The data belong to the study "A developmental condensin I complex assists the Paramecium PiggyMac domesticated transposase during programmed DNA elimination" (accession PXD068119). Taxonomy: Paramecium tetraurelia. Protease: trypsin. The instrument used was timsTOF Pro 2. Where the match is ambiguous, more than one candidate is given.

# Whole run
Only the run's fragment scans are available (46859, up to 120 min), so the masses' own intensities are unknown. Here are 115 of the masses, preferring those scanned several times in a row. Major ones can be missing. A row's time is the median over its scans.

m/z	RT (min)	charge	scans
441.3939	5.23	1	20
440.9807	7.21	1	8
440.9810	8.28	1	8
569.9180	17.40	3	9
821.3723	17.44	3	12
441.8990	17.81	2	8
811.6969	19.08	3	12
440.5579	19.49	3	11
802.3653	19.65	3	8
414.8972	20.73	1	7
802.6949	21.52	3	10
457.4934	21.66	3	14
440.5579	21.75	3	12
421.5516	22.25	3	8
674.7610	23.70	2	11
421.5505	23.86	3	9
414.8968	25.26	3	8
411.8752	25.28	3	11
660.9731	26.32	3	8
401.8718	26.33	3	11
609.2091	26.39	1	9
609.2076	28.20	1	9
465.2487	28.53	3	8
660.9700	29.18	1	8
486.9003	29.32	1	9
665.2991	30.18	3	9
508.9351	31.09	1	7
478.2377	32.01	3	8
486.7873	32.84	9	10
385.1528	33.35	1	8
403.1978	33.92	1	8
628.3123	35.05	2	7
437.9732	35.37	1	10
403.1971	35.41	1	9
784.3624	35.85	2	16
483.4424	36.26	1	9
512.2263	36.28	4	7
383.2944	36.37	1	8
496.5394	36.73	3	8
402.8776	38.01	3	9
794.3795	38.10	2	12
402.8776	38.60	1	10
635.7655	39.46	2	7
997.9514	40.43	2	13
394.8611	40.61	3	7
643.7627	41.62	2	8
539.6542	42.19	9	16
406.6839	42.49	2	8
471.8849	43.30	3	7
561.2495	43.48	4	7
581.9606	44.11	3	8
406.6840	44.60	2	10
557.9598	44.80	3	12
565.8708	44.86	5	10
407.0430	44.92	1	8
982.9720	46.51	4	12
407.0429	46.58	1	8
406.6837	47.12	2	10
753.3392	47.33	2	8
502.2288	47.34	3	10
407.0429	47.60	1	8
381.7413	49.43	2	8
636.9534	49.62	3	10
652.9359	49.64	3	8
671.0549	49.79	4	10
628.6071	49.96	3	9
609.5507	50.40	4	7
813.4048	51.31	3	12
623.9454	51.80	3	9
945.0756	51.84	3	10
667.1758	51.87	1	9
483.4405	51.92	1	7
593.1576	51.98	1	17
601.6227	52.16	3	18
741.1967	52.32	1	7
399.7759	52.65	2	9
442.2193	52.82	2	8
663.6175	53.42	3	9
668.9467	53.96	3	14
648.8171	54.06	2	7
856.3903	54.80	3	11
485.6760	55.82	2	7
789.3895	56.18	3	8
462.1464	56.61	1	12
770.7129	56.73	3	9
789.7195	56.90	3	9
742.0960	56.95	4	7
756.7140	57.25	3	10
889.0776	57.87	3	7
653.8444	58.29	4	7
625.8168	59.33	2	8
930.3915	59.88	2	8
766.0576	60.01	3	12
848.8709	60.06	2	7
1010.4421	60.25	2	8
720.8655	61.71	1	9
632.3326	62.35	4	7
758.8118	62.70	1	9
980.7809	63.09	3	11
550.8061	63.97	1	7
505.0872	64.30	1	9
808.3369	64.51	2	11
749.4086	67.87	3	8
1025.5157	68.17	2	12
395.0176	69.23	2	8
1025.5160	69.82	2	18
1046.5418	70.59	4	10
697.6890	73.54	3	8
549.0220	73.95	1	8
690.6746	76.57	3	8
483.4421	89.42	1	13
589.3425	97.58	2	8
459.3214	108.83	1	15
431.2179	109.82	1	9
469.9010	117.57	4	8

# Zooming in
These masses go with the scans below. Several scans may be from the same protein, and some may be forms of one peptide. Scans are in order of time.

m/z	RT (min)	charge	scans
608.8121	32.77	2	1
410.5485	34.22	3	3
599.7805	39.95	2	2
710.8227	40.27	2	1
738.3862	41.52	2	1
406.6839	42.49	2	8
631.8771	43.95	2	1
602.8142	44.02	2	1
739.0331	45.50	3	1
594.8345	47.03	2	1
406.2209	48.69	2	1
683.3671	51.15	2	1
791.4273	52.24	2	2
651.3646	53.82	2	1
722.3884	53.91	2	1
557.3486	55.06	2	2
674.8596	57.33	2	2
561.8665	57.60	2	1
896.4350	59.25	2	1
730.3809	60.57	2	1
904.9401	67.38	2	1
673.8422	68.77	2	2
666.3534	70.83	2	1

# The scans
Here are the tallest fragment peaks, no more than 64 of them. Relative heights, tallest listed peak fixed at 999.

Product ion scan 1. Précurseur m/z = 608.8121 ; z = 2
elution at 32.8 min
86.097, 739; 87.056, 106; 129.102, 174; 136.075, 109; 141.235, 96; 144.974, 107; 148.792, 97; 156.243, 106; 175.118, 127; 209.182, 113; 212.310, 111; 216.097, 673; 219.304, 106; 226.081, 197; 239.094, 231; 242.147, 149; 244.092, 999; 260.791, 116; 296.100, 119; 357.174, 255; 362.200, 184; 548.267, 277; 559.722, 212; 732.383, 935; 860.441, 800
First choice: NEIQAIADSQK
Confidence: secure, 99%
Source protein: HSF-type DNA-binding domain-containing protein (GSPATT00013959001, A0D662)
Ion assignments: immonium L/I (86.097) | a(1) (87.056) | y(1)-H2O (129.102) | a(2) (216.097) | b(2)-H2O (226.081) | int IQ (242.147) | b(2) (244.092) | b(3) (357.174) | y(3) (362.200) | y(5) (548.267) | y(7) (732.383) | y(8) (860.441)

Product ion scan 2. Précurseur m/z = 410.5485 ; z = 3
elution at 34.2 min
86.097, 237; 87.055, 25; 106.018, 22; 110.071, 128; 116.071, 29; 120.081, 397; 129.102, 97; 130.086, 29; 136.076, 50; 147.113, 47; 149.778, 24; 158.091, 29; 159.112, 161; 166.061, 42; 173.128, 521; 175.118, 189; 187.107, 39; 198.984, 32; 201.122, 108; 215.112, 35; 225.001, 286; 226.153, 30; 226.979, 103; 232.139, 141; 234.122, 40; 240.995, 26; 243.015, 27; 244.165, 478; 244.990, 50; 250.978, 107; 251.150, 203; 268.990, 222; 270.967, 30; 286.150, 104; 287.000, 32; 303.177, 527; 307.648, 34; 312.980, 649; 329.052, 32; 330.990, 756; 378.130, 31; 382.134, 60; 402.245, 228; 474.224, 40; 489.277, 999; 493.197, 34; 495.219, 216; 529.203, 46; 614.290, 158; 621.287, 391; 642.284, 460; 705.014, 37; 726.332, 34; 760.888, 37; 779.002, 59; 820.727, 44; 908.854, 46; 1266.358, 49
First choice: IHEDFVSVAGR
Confidence: secure, 99%
Source protein: Lysine--tRNA ligase (GSPATT00013037001, A0D3D4)
Ion assignments: immonium L/I (86.097) | immonium H (110.071) | immonium F (120.081) | y(1)-NH3 (158.091) | int VS-CO (159.112) | y(1) (175.118) | int VS (187.107) | y(2)-NH3 (215.112) | y(2) (232.139) | b(2) (251.150) | y(3)-NH3 (286.150) | y(3) (303.177) | int HED (382.134) | y(4) (402.245) | y(5) (489.277) | b(4) (495.219) | int HEDF (529.203) | a(5) (614.290) | b(5) (642.284)

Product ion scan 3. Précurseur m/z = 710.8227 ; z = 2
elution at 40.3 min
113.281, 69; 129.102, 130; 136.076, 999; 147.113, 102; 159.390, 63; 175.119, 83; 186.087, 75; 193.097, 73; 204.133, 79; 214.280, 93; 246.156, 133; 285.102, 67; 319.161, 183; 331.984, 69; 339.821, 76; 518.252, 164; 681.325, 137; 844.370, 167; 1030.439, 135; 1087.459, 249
First choice: LGYGDAYYAQN[Deamidated]GK
Confidence: secure, 98%
Source protein: aspartate transaminase (GSPATT00011187001, A0CXN8)
Ion assignments: y(1)-H2O (129.102) | immonium Y (136.076) | y(1) (147.113) | y(2) (204.133) | y(3) (319.161) | y(5) (518.252) | y(6) (681.325) | y(7) (844.370) | y(9) (1030.439) | y(10) (1087.459)

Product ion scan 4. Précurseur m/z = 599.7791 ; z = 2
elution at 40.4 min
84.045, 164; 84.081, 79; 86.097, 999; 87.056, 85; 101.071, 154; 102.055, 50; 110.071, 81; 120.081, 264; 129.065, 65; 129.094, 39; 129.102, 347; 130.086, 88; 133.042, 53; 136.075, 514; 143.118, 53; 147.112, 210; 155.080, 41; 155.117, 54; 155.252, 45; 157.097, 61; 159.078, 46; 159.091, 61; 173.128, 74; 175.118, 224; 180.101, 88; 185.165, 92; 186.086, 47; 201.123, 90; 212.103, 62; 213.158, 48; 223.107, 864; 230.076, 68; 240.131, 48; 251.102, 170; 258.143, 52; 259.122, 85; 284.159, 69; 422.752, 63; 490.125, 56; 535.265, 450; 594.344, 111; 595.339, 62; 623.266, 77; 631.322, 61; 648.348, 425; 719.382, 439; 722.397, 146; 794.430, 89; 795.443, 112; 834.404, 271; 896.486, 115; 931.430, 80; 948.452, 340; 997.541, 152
First choice: SYNDAISC[Carbamidomethyl]LR
Confidence: secure, 99%
Source protein: Uncharacterized protein (GSPATT00027185001, A0EHR8)
Ion assignments: immonium L/I (86.097) | immonium N (87.056) | immonium C(cam) (133.042) | immonium Y (136.075) | int IS-CO (173.128) | y(1) (175.118) | int IS (201.123) | a(2) (223.107) | int ND (230.076) | b(2) (251.102) | y(4) (535.265) | y(5)-NH3 (631.322) | y(5) (648.348) | y(6) (719.382) | y(7) (834.404) | y(8)-NH3 (931.430) | y(8) (948.452)

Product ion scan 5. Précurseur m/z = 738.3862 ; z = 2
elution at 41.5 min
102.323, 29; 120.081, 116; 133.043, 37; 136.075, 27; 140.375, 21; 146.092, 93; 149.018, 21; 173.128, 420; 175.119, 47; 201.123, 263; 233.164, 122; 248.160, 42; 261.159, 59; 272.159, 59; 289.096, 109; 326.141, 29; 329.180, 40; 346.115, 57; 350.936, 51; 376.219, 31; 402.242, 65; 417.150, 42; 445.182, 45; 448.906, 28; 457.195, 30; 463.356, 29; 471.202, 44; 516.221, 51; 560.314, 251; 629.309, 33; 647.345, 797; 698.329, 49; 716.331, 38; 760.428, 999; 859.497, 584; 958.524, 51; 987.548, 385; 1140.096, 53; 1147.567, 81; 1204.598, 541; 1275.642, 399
First choice: SIAGC[Carbamidomethyl]QVLSGTGAVR
Confidence: secure, 99%
Source protein: aspartate transaminase (GSPATT00011187001, A0CXN8)
Ion assignments: immonium C(cam) (133.043) | a(2) (173.128) | y(1) (175.119) | b(2) (201.123) | b(3) (272.159) | int C[Carbamidomethyl]Q (289.096) | b(4) (329.180) | int GC[Carbamidomethyl]Q (346.115) | y(4) (402.242) | int AGC[Carbamidomethyl]Q (417.150) | int GC[Carbamidomethyl]QV (445.182) | b(5)-H2O (471.202) | y(6) (560.314) | y(13)-H2O++ (629.309) | y(7) (647.345) | b(7)-H2O (698.329) | b(7) (716.331) | y(8) (760.428) | y(9) (859.497) | y(10) (987.548) | y(11) (1147.567) | y(12) (1204.598) | y(13) (1275.642)

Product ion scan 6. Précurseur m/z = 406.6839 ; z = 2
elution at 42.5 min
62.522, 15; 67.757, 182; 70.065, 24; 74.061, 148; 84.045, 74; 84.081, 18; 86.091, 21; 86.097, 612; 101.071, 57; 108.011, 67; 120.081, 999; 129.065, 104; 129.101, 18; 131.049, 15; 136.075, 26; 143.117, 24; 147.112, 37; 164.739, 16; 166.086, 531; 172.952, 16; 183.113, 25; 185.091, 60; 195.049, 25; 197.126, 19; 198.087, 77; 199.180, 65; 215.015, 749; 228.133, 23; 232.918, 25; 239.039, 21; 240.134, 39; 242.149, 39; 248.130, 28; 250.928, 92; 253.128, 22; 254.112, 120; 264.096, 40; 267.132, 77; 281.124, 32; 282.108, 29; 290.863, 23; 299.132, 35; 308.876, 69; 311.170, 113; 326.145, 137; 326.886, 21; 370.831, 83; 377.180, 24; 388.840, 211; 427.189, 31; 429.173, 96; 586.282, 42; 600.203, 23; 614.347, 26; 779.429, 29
First choice: none found

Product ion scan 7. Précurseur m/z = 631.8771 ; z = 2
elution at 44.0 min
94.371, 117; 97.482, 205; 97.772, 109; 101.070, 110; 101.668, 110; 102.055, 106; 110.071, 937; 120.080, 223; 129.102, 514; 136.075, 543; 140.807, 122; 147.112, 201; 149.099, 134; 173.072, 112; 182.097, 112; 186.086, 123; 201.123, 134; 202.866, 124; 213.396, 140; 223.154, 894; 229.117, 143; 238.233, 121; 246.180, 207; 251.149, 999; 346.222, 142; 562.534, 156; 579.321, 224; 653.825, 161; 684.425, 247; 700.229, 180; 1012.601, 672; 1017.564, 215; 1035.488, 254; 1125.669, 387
First choice: HLLTNPIVEVK
Confidence: secure, 99%
Source protein: H-type lectin domain-containing protein (GSPATT00031567001, A0BS19)
Ion assignments: immonium E (102.055) | immonium H (110.071) | y(1)-H2O (129.102) | y(1) (147.112) | int VE-CO (201.123) | a(2) (223.154) | int VE (229.117) | y(2) (246.180) | b(2) (251.149) | b(3)-H2O (346.222) | b(5) (579.321) | y(6) (684.425) | y(9) (1012.601) | b(9) (1017.564) | y(10) (1125.669)

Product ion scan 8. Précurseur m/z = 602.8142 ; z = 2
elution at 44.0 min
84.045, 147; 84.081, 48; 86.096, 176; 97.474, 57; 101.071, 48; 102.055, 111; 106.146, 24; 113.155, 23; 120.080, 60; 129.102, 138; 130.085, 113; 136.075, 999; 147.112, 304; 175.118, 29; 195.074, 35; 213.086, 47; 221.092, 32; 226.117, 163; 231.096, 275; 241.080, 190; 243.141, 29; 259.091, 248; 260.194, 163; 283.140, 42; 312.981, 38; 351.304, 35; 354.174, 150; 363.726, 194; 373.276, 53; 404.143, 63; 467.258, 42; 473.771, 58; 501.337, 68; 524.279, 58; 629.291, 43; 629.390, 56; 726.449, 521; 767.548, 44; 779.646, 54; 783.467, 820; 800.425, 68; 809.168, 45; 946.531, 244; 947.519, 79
First choice: EEYGPQQILK
Confidence: secure, 99%
Source protein: Adenosylhomocysteinase (GSPATT00004317001, A0BCF6)
Ion assignments: immonium E-H2O (84.045) | immonium K-NH3 (84.081) | immonium L/I (86.096) | immonium Q (101.071) | a(1) (102.055) | y(1)-H2O (129.102) | y(1)-NH3 (130.085) | immonium Y (136.075) | y(1) (147.112) | int YG (221.092) | int PQ (226.117) | a(2) (231.096) | b(2)-H2O (241.080) | b(2) (259.091) | y(2) (260.194) | int GPQ (283.140) | int PQQ (354.174) | y(6)++ (363.726) | y(3) (373.276) | b(3)-H2O (404.143) | int PQQI (467.258) | y(8)++ (473.771) | y(4) (501.337) | y(5) (629.390) | y(6) (726.449) | y(7) (783.467) | y(8) (946.531)

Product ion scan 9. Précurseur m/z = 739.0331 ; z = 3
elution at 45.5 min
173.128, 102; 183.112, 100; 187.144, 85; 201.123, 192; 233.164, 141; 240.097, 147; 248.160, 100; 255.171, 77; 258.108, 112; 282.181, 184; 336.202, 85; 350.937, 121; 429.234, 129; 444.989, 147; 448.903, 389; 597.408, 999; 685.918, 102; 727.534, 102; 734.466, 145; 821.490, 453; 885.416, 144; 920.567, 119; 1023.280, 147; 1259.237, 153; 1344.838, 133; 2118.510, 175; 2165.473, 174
First choice: ISVEQC[Carbamidomethyl]TNDTM[Oxidation]VSHPLVLR
Confidence: probable, 90%
Source protein: Myb-like domain-containing protein (GSPATT00032333001, A0BU84)
Ion assignments: a(2) (173.128) | b(2)-H2O (183.112) | b(2) (201.123) | int EQ-H2O (240.097) | int EQ (258.108) | b(3)-H2O (282.181) | b(4) (429.234) | y(5) (597.408) | y(6) (734.466) | y(15)-NH3++ (885.416) | y(8) (920.567)

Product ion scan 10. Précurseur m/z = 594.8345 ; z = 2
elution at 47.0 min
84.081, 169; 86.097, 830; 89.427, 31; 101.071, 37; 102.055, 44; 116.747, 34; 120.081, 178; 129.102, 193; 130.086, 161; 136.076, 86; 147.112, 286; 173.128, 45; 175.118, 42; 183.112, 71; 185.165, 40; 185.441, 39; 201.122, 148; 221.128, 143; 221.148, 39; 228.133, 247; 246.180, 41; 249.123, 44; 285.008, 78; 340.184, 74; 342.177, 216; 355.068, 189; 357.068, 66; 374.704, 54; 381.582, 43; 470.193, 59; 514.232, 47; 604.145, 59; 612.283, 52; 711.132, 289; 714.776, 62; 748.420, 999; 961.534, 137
First choice: INNVPLEYVK
Confidence: secure, 98%
Source protein: Dihydrolipoamide acetyltransferase component of pyruvate dehydrogenase complex (GSPATT00001431001, A0CWR1)
Ion assignments: immonium K-NH3 (84.081) | immonium L/I (86.097) | immonium E (102.055) | y(1)-H2O (129.102) | y(1)-NH3 (130.086) | immonium Y (136.076) | y(1) (147.112) | b(2) (228.133) | y(2) (246.180) | int PLE (340.184) | b(3) (342.177) | y(6) (748.420) | y(8) (961.534)

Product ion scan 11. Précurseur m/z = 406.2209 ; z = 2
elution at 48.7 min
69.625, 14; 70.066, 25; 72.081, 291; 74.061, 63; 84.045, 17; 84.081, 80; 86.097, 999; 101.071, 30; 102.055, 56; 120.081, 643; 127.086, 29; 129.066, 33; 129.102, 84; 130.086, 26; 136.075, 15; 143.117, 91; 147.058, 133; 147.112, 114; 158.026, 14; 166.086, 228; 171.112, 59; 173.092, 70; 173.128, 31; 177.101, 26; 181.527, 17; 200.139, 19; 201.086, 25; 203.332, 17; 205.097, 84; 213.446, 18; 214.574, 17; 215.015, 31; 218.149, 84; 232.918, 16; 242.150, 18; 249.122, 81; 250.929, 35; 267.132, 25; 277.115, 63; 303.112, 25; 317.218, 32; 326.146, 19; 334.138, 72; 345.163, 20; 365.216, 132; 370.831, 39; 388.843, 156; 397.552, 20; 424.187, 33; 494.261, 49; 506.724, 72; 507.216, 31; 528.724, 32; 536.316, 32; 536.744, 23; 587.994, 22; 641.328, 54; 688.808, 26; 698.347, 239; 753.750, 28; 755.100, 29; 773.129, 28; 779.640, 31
First choice: LGFEFAK
Confidence: probable, 95%
Source protein: aspartate transaminase (GSPATT00011187001, A0CXN8)
Ion assignments: immonium E-H2O (84.045) | immonium K-NH3 (84.081) | immonium L/I (86.097) | immonium E (102.055) | immonium F (120.081) | y(1)-H2O (129.102) | y(1)-NH3 (130.086) | a(2) (143.117) | y(1) (147.112) | b(2) (171.112) | int GF-CO (177.101) | y(2)-H2O (200.139) | int GF (205.097) | y(2) (218.149) | int FE-CO (249.122) | int FE (277.115) | int GFE (334.138) | y(3) (365.216) | int FEF (424.187) | y(4) (494.261) | y(5) (641.328) | y(6) (698.347)

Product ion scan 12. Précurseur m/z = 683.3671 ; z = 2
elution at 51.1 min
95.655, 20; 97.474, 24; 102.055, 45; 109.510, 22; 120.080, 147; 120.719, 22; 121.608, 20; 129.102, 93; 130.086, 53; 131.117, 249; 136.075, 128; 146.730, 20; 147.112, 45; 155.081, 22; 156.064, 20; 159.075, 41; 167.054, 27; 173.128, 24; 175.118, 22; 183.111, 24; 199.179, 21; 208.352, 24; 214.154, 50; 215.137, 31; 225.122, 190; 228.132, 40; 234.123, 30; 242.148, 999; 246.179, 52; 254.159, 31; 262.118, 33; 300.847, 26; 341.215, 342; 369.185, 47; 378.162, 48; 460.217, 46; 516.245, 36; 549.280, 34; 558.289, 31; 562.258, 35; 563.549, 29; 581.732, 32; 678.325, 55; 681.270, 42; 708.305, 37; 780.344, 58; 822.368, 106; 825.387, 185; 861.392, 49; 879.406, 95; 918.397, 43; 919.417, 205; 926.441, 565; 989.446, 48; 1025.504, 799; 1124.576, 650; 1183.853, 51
First choice: IQVVTFESTDVK
Confidence: secure, 99%
Source protein: H-type lectin domain-containing protein (GSPATT00031567001, A0BS19)
Ion assignments: immonium E (102.055) | immonium F (120.080) | y(1)-H2O (129.102) | y(1)-NH3 (130.086) | y(1) (147.112) | a(2) (214.154) | b(2)-NH3 (225.122) | int QV (228.132) | b(2) (242.148) | y(2) (246.179) | b(3) (341.215) | int TFE (378.162) | y(5) (549.280) | y(6) (678.325) | y(7) (825.387) | y(8) (926.441) | y(9) (1025.504) | y(10) (1124.576)

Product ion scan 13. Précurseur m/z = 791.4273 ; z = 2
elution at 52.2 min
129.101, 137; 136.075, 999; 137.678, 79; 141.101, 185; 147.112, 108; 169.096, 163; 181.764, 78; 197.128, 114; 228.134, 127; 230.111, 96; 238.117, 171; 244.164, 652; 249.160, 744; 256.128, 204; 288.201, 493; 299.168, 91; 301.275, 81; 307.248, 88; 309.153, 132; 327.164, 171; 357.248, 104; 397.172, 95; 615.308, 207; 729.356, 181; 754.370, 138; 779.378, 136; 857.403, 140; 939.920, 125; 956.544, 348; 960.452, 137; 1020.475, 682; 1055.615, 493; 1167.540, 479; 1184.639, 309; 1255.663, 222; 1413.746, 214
First choice: APSAAEVQQTIELPK
Confidence: secure, 99%
Source protein: H-type lectin domain-containing protein (GSPATT00031567001, A0BS19)
Ion assignments: y(1)-H2O (129.101) | a(2) (141.101) | y(1) (147.112) | b(2) (169.096) | a(3) (228.134) | int SAA (230.111) | b(3)-H2O (238.117) | y(2) (244.164) | b(3) (256.128) | a(4) (299.168) | b(4)-H2O (309.153) | b(4) (327.164) | y(3) (357.248) | b(8) (754.370) | y(8) (956.544) | y(9) (1055.615) | y(10) (1184.639) | y(13) (1413.746)

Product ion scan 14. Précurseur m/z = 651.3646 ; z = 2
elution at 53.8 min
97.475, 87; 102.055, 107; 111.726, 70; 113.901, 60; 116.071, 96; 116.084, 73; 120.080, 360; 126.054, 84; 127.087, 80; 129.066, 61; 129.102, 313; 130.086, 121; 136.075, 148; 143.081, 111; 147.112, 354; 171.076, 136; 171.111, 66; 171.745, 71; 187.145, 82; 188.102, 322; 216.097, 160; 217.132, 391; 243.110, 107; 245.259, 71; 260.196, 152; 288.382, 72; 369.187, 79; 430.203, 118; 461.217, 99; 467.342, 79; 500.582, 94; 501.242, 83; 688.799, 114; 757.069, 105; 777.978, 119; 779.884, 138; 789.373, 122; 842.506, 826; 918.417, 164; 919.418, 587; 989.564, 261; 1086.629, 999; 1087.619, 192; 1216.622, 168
First choice: NTPFGQANLVIK
Confidence: probable, 90%
Source protein: F-actin-capping protein subunit alpha (GSPATT00008212001, A0CLJ6)
Ion assignments: immonium F (120.080) | y(1)-H2O (129.102) | y(1)-NH3 (130.086) | y(1) (147.112) | a(2) (188.102) | b(2) (216.097) | y(2) (260.196) | int PFGQA (501.242) | y(8) (842.506) | y(10) (1086.629)

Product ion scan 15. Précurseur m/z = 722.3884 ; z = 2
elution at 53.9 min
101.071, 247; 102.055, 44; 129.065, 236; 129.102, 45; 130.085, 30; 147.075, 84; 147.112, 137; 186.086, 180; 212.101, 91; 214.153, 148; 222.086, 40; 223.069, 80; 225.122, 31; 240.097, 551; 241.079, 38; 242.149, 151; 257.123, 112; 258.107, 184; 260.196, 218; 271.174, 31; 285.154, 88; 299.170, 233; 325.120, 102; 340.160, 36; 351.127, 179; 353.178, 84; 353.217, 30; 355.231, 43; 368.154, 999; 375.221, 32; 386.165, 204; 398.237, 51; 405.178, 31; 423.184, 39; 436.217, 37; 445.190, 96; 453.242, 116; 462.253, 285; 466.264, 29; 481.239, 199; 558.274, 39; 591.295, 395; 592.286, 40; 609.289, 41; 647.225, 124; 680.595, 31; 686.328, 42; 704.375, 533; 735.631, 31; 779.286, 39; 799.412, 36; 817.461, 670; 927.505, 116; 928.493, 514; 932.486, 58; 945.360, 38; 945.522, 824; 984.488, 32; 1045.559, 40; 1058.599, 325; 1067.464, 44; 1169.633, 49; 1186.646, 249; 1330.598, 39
First choice: EQQIQLIESDIK
Confidence: secure, 99%
Source protein: Myb-like domain-containing protein (GSPATT00032333001, A0BU84)
Ion assignments: immonium Q (101.071) | a(1) (102.055) | y(1)-H2O (129.102) | y(1)-NH3 (130.085) | y(1) (147.112) | int QI-CO (214.153) | b(2)-H2O (240.097) | b(2)-NH3 (241.079) | int QI (242.149) | int QQ (257.123) | b(2) (258.107) | y(2) (260.196) | int IQL (355.231) | b(3)-H2O (368.154) | y(3) (375.221) | b(3) (386.165) | int IESD (445.190) | y(4) (462.253) | b(4)-H2O (481.239) | y(5) (591.295) | b(5)-H2O (609.289) | y(6) (704.375) | y(7) (817.461) | y(8)-H2O (927.505) | y(8)-NH3 (928.493) | y(8) (945.522) | y(9) (1058.599) | y(10)-NH3 (1169.633)

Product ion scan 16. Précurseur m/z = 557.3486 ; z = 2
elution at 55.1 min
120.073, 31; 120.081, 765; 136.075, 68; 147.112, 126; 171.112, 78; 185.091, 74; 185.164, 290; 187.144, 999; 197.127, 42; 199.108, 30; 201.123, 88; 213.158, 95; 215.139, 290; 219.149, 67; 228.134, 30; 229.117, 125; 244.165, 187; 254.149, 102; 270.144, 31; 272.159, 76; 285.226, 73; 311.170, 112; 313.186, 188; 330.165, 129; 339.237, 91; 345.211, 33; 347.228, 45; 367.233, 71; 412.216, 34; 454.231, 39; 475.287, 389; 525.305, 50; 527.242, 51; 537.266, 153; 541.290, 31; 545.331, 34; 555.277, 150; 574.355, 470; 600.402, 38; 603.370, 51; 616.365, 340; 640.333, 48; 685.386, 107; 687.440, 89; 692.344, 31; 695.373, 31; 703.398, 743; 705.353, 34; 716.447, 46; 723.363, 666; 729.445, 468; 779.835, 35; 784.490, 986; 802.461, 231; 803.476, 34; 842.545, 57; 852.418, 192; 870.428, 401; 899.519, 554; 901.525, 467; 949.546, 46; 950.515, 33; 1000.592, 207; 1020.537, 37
First choice: LGTILAISTPK
Confidence: secure, 99%
Source protein: Dihydrolipoamide acetyltransferase component of pyruvate dehydrogenase complex (GSPATT00001431001, A0CWR1)
Ion assignments: y(1) (147.112) | b(2) (171.112) | y(2) (244.165) | b(3)-H2O (254.149) | b(3) (272.159) | y(3) (345.211) | b(4)-H2O (367.233) | y(5) (545.331) | y(6) (616.365) | y(7) (729.445) | y(10) (1000.592)

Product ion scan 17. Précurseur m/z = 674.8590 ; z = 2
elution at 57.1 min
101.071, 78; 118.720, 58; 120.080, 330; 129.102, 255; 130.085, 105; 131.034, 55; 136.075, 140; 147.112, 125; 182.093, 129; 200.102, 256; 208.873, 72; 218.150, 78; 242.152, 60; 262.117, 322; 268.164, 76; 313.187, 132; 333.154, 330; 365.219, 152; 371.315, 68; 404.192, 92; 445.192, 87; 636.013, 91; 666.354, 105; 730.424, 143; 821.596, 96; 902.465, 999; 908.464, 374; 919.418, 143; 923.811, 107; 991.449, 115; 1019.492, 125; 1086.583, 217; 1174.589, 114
First choice: QAIQSIDEVFAK
Confidence: secure, 99%
Source protein: Myb-like domain-containing protein (GSPATT00032333001, A0BU84)
Ion assignments: a(1) (101.071) | immonium F (120.080) | y(1)-H2O (129.102) | y(1)-NH3 (130.085) | y(1) (147.112) | b(2)-H2O (182.093) | b(2) (200.102) | y(2) (218.150) | b(3) (313.187) | y(3) (365.219) | int SIDE (445.192) | parent-NH3++ (666.354) | y(8) (908.464) | y(9)-NH3 (1019.492)

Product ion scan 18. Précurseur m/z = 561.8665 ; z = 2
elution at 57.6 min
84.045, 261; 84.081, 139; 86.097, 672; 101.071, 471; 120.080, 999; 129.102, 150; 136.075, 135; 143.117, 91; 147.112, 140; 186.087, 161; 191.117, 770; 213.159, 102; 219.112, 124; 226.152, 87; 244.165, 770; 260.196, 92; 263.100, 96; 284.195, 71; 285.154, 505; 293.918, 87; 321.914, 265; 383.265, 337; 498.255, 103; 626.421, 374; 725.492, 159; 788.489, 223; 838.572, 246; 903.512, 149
First choice: VGQLVAVIVPK
Confidence: secure, 99%
Source protein: Dihydrolipoamide acetyltransferase component of pyruvate dehydrogenase complex (GSPATT00001431001, A0CWR1)
Ion assignments: immonium Q-NH3 (84.045) | immonium K-NH3 (84.081) | immonium L/I (86.097) | immonium Q (101.071) | a(2) (129.102) | y(1) (147.112) | y(2)-H2O (226.152) | y(2) (244.165) | int LVA (284.195) | b(3) (285.154) | int LVAV (383.265) | y(6) (626.421) | y(7) (725.492) | y(8) (838.572)

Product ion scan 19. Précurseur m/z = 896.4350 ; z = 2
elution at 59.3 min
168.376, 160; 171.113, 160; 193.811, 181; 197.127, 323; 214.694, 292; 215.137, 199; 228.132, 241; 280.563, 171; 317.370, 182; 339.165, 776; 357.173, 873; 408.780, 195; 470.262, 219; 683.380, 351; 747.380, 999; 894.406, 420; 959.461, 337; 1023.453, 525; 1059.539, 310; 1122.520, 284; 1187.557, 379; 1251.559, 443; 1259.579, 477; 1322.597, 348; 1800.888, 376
First choice: EINLAEVEM[Oxidation]PGLM[Oxidation]SAR
Confidence: probable, 90%
Source protein: Adenosylhomocysteinase (GSPATT00004317001, A0BCF6)
Ion assignments: int GL (171.113) | a(2) (215.137) | int IN (228.132) | b(3)-H2O (339.165) | b(3) (357.173) | b(4) (470.262) | y(7)-CH4SO (683.380) | y(7) (747.380) | y(8) (894.406) | y(9) (1023.453) | y(10) (1122.520) | y(11)-CH4SO (1187.557) | y(11) (1251.559) | y(12) (1322.597)

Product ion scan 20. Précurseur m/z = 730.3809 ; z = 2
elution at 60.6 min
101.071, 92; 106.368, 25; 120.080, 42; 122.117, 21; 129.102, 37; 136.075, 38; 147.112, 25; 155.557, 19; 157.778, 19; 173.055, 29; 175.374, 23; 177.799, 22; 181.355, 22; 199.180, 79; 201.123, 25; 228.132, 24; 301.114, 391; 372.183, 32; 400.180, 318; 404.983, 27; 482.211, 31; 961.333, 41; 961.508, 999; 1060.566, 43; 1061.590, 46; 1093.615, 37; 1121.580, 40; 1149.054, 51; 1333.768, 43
First choice: DGQVVPGLNFAQSK
Confidence: probable, 90%
Source protein: Uncharacterized protein (GSPATT00027185001, A0EHR8)
Ion assignments: immonium Q (101.071) | immonium F (120.080) | y(1)-H2O (129.102) | y(1) (147.112) | b(2) (173.055) | int QV (228.132) | b(3) (301.114) | a(4) (372.183) | b(4) (400.180) | y(9) (961.508) | y(10) (1060.566)

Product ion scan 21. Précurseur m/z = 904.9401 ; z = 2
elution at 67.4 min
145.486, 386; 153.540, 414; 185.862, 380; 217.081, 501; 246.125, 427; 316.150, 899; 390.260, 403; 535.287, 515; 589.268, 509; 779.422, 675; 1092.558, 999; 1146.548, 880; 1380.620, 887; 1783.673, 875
First choice: TDVLC[Carbamidomethyl]QSLVEEGFSPK
Confidence: probable, 90%
Source protein: Uncharacterized protein (GSPATT00024842001, A0E9Z4)
Ion assignments: b(2) (217.081) | b(3) (316.150) | y(5) (535.287) | b(5) (589.268) | y(10) (1092.558)

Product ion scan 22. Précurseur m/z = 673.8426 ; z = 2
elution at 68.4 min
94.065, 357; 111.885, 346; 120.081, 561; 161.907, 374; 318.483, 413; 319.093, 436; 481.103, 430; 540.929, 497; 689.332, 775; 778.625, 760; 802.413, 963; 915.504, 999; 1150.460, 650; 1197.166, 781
First choice: [Acetyl]-M[Oxidation]EIIIHTFER
Confidence: probable, 90%
Source protein: a variant or close relative of Uncharacterized protein (GSPATT00024842001, A0E9Z4)
Ion assignments: immonium F (120.081) | b(2) (319.093) | y(5) (689.332) | y(6) (802.413) | y(7) (915.504)

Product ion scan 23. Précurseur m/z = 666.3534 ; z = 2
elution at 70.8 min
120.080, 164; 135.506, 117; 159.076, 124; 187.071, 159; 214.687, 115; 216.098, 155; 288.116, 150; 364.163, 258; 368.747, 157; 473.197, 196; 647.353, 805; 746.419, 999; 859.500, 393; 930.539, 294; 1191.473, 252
First choice: DATNAIVGLIGC[Carbamidomethyl]K
Confidence: secure, 99%
Source protein: H-type lectin domain-containing protein (GSPATT00031567001, A0BS19)
Ion assignments: a(2) (159.076) | b(2) (187.071) | int TN (216.098) | b(3) (288.116) | y(3) (364.163) | b(5) (473.197) | y(6) (647.353) | y(7) (746.419) | y(8) (859.500) | y(9) (930.539)

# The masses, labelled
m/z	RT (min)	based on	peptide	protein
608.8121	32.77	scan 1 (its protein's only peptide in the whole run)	NEIQAIADSQK	HSF-type DNA-binding domain-containing protein (A0D662) (rests on one peptide)
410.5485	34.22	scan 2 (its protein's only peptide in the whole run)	IHEDFVSVAGR	Lysine--tRNA ligase (A0D3D4) (rests on one peptide)
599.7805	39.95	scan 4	SYNDAISC[Carbamidomethyl]LR	Uncharacterized protein (A0EHR8)
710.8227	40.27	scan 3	LGYGDAYYAQN[Deamidated]GK	aspartate transaminase (A0CXN8)
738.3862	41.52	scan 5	SIAGC[Carbamidomethyl]QVLSGTGAVR	aspartate transaminase (A0CXN8)
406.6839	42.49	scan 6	unassigned	-
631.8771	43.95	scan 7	HLLTNPIVEVK	H-type lectin domain-containing protein (A0BS19)
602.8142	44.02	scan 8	EEYGPQQILK	Adenosylhomocysteinase (A0BCF6)
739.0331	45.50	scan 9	ISVEQC[Carbamidomethyl]TNDTM[Oxidation]VSHPLVLR	Myb-like domain-containing protein (A0BU84)
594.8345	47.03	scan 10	INNVPLEYVK	Dihydrolipoamide acetyltransferase component of pyruvate dehydrogenase complex (A0CWR1)
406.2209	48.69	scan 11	LGFEFAK	aspartate transaminase (A0CXN8)
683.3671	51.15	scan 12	IQVVTFESTDVK	H-type lectin domain-containing protein (A0BS19)
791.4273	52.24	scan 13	APSAAEVQQTIELPK	H-type lectin domain-containing protein (A0BS19)
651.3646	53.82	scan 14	NTPFGQANLVIK	F-actin-capping protein subunit alpha (A0CLJ6)
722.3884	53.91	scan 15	EQQIQLIESDIK	Myb-like domain-containing protein (A0BU84)
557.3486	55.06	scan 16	LGTILAISTPK	Dihydrolipoamide acetyltransferase component of pyruvate dehydrogenase complex (A0CWR1)
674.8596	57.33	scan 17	QAIQSIDEVFAK	Myb-like domain-containing protein (A0BU84)
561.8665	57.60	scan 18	VGQLVAVIVPK	Dihydrolipoamide acetyltransferase component of pyruvate dehydrogenase complex (A0CWR1)
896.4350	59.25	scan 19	EINLAEVEM[Oxidation]PGLM[Oxidation]SAR	Adenosylhomocysteinase (A0BCF6)
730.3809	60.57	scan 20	DGQVVPGLNFAQSK	Uncharacterized protein (A0EHR8)
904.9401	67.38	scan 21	TDVLC[Carbamidomethyl]QSLVEEGFSPK	Uncharacterized protein (A0E9Z4)
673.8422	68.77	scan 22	[Acetyl]-M[Oxidation]EIIIHTFER	a variant or close relative of Uncharacterized protein (A0E9Z4)
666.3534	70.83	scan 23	DATNAIVGLIGC[Carbamidomethyl]K	H-type lectin domain-containing protein (A0BS19)

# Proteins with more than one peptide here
- Scans 3, 5 and 11: 3 peptides of aspartate transaminase (GSPATT00011187001, A0CXN8). These scans cover residues 92-126 of its 414 residues.
- Scans 4 and 20: 2 peptides of Uncharacterized protein (GSPATT00027185001, A0EHR8). These scans cover residues 16-25 and 57-70 of its 115 residues.
- Scans 7, 12, 13 and 23: 4 peptides of H-type lectin domain-containing protein (GSPATT00031567001, A0BS19). These scans cover residues 119-130, 151-174 and 232-246 of its 407 residues.
- Scans 8 and 19: 2 peptides of Adenosylhomocysteinase (GSPATT00004317001, A0BCF6). These scans cover residues 20-45 of its 477 residues.
- Scans 9, 15 and 17: 3 peptides of Myb-like domain-containing protein (GSPATT00032333001, A0BU84). These scans cover residues 69-80, 115-126 and 236-254 of its 418 residues.
- Scans 10, 16 and 18: 3 peptides of Dihydrolipoamide acetyltransferase component of pyruvate dehydrogenase complex (GSPATT00001431001, A0CWR1). These scans cover residues 115-125, 242-252 and 317-326 of its 628 residues.
- Scans 21 and 22: 2 peptides of Uncharacterized protein (GSPATT00024842001, A0E9Z4) or of its close relatives.